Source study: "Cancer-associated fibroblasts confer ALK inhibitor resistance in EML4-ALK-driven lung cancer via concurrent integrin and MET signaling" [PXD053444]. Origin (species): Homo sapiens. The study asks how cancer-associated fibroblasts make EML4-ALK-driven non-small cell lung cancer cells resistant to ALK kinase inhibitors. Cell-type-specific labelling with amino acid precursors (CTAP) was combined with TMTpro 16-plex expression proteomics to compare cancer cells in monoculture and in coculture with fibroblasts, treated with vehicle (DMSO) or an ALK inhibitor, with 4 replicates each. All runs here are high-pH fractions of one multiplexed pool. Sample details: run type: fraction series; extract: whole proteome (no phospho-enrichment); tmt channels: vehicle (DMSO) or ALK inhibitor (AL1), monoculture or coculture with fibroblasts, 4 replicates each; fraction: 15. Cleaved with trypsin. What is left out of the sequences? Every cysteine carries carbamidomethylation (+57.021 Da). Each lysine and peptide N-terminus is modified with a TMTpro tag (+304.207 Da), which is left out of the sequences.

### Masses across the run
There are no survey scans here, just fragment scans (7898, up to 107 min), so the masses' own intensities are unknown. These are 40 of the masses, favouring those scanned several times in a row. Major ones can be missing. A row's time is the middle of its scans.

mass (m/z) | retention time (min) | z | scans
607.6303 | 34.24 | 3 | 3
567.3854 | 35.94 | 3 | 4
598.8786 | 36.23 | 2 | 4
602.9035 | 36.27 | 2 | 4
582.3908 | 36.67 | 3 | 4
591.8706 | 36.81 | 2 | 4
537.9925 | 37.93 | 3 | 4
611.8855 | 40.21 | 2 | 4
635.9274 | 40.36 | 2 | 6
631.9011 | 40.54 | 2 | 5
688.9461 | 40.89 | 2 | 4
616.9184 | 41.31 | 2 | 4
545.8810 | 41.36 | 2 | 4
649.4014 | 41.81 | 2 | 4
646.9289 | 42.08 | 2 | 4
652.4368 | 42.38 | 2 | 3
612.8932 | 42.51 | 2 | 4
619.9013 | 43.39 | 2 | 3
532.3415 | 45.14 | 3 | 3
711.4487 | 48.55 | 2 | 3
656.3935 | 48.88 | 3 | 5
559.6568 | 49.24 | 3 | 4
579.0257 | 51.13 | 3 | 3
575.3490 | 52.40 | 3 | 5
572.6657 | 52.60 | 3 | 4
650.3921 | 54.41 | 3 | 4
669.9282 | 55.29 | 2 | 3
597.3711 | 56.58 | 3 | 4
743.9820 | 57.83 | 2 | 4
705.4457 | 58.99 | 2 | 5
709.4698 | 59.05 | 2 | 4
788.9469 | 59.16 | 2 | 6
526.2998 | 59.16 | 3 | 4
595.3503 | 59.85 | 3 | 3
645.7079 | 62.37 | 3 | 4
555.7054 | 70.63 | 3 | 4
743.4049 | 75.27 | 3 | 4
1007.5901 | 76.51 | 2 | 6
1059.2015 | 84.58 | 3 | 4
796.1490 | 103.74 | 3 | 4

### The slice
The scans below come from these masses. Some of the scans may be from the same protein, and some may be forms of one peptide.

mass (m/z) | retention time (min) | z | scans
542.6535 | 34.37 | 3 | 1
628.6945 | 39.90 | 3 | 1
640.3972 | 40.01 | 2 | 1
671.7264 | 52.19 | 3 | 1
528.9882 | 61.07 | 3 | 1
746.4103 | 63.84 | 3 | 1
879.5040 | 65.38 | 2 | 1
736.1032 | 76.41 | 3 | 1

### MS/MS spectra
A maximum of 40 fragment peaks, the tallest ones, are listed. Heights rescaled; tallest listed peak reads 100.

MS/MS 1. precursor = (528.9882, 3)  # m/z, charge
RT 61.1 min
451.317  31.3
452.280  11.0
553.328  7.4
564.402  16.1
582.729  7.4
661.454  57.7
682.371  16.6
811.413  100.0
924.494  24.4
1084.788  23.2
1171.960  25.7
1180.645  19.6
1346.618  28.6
ID: FTEEIPLK
Assignment confidence: secure, 99%
Fragment assignments:
451.317  31.3 = y1
452.280  11.0 = b1
553.328  7.4 = b2
564.402  16.1 = y2
582.729  7.4 = none
661.454  57.7 = y3
682.371  16.6 = b3
811.413  100.0 = b4
924.494  24.4 = b5
1084.788  23.2 = none
1171.960  25.7 = none
1180.645  19.6 = none
1346.618  28.6 = none

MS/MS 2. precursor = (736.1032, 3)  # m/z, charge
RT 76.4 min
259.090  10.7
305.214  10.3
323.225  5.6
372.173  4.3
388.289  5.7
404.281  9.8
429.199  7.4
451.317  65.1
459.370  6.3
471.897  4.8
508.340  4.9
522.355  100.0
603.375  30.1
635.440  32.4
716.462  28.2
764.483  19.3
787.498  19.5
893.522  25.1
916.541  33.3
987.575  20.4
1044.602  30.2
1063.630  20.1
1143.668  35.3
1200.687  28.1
ID: VAGALAEAGVGLEEIAK
Assignment confidence: secure, 99%
Fragment assignments:
259.090  10.7 = int EE
305.214  10.3 = whole tag
323.225  5.6 = none
372.173  4.3 = int LEE
388.289  5.7 = none
404.281  9.8 = b1
429.199  7.4 = int GLEE
451.317  65.1 = y1
459.370  6.3 = none
471.897  4.8 = none
508.340  4.9 = none
522.355  100.0 = y2
603.375  30.1 = b4
635.440  32.4 = y3
716.462  28.2 = b5
764.483  19.3 = y4
787.498  19.5 = b6
893.522  25.1 = y5
916.541  33.3 = b7
987.575  20.4 = b8
1044.602  30.2 = b9
1063.630  20.1 = y7
1143.668  35.3 = b10
1200.687  28.1 = b11

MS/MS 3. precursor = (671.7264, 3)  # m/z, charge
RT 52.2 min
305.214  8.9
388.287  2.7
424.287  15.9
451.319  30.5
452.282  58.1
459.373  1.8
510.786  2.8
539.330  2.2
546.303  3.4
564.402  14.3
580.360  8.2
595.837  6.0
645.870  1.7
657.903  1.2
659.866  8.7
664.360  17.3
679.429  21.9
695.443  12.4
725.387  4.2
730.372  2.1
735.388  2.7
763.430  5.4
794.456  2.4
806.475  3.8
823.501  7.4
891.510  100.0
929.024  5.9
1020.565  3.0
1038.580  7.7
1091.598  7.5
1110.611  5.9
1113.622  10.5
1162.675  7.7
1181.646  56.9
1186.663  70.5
ID: RTVETEAVQMLK
Assignment confidence: secure, 99%
Fragment assignments:
305.214  8.9 = whole tag
388.287  2.7 = none
424.287  15.9 = none
451.319  30.5 = y1
452.282  58.1 = none
459.373  1.8 = none
510.786  2.8 = b6(2+)
539.330  2.2 = none
546.303  3.4 = b7(2+)
564.402  14.3 = y2
580.360  8.2 = none
595.837  6.0 = b8(2+)
645.870  1.7 = none
657.903  1.2 = none
659.866  8.7 = b9(2+)
664.360  17.3 = none
679.429  21.9 = none
695.443  12.4 = y3
725.387  4.2 = b10(2+)
730.372  2.1 = none
735.388  2.7 = none
763.430  5.4 = none
794.456  2.4 = none
806.475  3.8 = y4-NH3
823.501  7.4 = y4
891.510  100.0 = none
929.024  5.9 = none
1020.565  3.0 = b6
1038.580  7.7 = none
1091.598  7.5 = b7
1110.611  5.9 = none
1113.622  10.5 = none
1162.675  7.7 = none
1181.646  56.9 = none
1186.663  70.5 = none

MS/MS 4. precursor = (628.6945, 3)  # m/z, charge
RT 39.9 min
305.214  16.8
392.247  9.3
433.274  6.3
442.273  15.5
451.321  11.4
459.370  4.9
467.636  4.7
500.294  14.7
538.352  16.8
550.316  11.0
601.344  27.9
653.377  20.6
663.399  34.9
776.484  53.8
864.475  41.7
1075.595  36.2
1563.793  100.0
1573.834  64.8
ID: SGTLLPSDRDSK
Assignment confidence: secure, 99%
Fragment assignments:
305.214  16.8 = whole tag
392.247  9.3 = b1
433.274  6.3 = none
442.273  15.5 = none
451.321  11.4 = y1
459.370  4.9 = none
467.636  4.7 = none
500.294  14.7 = none
538.352  16.8 = y2
550.316  11.0 = b3
601.344  27.9 = none
653.377  20.6 = y3
663.399  34.9 = b4
776.484  53.8 = b5
864.475  41.7 = none
1075.595  36.2 = b8
1563.793  100.0 = none
1573.834  64.8 = none

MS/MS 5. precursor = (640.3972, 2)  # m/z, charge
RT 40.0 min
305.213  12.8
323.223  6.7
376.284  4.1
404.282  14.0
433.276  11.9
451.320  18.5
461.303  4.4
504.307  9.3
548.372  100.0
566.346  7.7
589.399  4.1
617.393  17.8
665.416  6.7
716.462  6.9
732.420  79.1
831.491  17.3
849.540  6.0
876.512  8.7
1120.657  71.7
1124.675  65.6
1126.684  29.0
ID: VGGVDPK
Assignment confidence: secure, 99%
Fragment assignments:
305.213  12.8 = whole tag
323.223  6.7 = none
376.284  4.1 = a1
404.282  14.0 = b1
433.276  11.9 = none
451.320  18.5 = y1
461.303  4.4 = b2
504.307  9.3 = none
548.372  100.0 = y2
566.346  7.7 = none
589.399  4.1 = a4
617.393  17.8 = b4
665.416  6.7 = none
716.462  6.9 = none
732.420  79.1 = b5
831.491  17.3 = none
849.540  6.0 = none
876.512  8.7 = y6
1120.657  71.7 = none
1124.675  65.6 = none
1126.684  29.0 = none

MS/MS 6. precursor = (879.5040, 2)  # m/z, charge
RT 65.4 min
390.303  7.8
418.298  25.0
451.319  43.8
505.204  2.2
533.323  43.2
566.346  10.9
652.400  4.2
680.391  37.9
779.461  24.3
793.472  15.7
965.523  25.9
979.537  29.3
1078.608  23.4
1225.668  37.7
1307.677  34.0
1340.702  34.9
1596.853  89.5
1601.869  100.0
ID: IDFVGELNDK
Assignment confidence: secure, 99%
Fragment assignments:
390.303  7.8 = a1
418.298  25.0 = b1
451.319  43.8 = y1
505.204  2.2 = none
533.323  43.2 = b2
566.346  10.9 = y2
652.400  4.2 = a3
680.391  37.9 = b3
779.461  24.3 = b4
793.472  15.7 = y4
965.523  25.9 = b6
979.537  29.3 = y6
1078.608  23.4 = b7
1225.668  37.7 = y8
1307.677  34.0 = b9
1340.702  34.9 = y9
1596.853  89.5 = none
1601.869  100.0 = none

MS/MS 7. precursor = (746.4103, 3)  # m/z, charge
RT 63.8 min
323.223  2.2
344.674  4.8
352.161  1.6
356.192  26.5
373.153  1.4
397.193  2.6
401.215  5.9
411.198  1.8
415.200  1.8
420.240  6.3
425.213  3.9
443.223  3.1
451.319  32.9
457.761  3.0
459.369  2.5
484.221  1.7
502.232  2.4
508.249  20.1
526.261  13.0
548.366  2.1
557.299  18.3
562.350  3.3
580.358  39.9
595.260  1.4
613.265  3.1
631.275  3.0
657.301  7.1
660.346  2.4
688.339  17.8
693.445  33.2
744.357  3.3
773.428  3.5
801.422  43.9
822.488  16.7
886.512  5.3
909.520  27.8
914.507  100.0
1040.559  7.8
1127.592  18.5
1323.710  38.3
ID: DHMLIPVSMSELEK
Assignment confidence: secure, 99%
Fragment assignments:
323.223  2.2 = none
344.674  4.8 = b3(2+)
352.161  1.6 = none
356.192  26.5 = none
373.153  1.4 = none
397.193  2.6 = none
401.215  5.9 = b4(2+)
411.198  1.8 = none
415.200  1.8 = int PVSM
420.240  6.3 = b1
425.213  3.9 = none
443.223  3.1 = none
451.319  32.9 = y1
457.761  3.0 = b5(2+)
459.369  2.5 = none
484.221  1.7 = none
502.232  2.4 = int PVSMS
508.249  20.1 = none
526.261  13.0 = none
548.366  2.1 = none
557.299  18.3 = b2
562.350  3.3 = y2-H2O
580.358  39.9 = y2
595.260  1.4 = none
613.265  3.1 = none
631.275  3.0 = int PVSMSE
657.301  7.1 = none
660.346  2.4 = a3
688.339  17.8 = b3
693.445  33.2 = y3
744.357  3.3 = none
773.428  3.5 = a4
801.422  43.9 = b4
822.488  16.7 = y4
886.512  5.3 = a5
909.520  27.8 = y5
914.507  100.0 = b5
1040.559  7.8 = y6
1127.592  18.5 = y7
1323.710  38.3 = y9

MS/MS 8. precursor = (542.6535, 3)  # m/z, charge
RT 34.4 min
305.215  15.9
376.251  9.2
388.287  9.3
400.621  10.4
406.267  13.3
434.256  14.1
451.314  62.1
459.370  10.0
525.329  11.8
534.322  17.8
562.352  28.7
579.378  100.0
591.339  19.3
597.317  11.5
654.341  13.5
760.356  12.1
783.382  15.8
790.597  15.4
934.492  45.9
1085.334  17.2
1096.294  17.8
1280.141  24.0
ID: TQGTNQIQK
Assignment confidence: secure, 99%
Fragment assignments:
305.215  15.9 = whole tag
376.251  9.2 = none
388.287  9.3 = none
400.621  10.4 = none
406.267  13.3 = b1
434.256  14.1 = none
451.314  62.1 = y1
459.370  10.0 = none
525.329  11.8 = none
534.322  17.8 = b2
562.352  28.7 = y2-NH3
579.378  100.0 = y2
591.339  19.3 = b3
597.317  11.5 = none
654.341  13.5 = none
760.356  12.1 = none
783.382  15.8 = none
790.597  15.4 = none
934.492  45.9 = b6
1085.334  17.2 = none
1096.294  17.8 = none
1280.141  24.0 = none

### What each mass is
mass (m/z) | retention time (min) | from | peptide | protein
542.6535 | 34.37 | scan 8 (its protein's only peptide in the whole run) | TQGTNQIQK | SUGP2 (rests on one peptide)
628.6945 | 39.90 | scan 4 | SGTLLPSDRDSK | CEMIP
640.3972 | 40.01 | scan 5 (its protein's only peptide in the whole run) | VGGVDPK | CNOT1 (rests on one peptide)
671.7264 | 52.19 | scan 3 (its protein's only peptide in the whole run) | RTVETEAVQMLK | PPP2R5D (rests on one peptide)
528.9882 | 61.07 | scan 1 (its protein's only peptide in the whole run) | FTEEIPLK | IGF2BP3 (rests on one peptide)
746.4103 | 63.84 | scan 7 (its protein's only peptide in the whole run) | DHMLIPVSMSELEK | DDAH1 (rests on one peptide)
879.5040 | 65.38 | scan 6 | IDFVGELNDK | NPEPPS (or a close relative)
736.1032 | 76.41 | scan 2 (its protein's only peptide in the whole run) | VAGALAEAGVGLEEIAK | TKFC (rests on one peptide)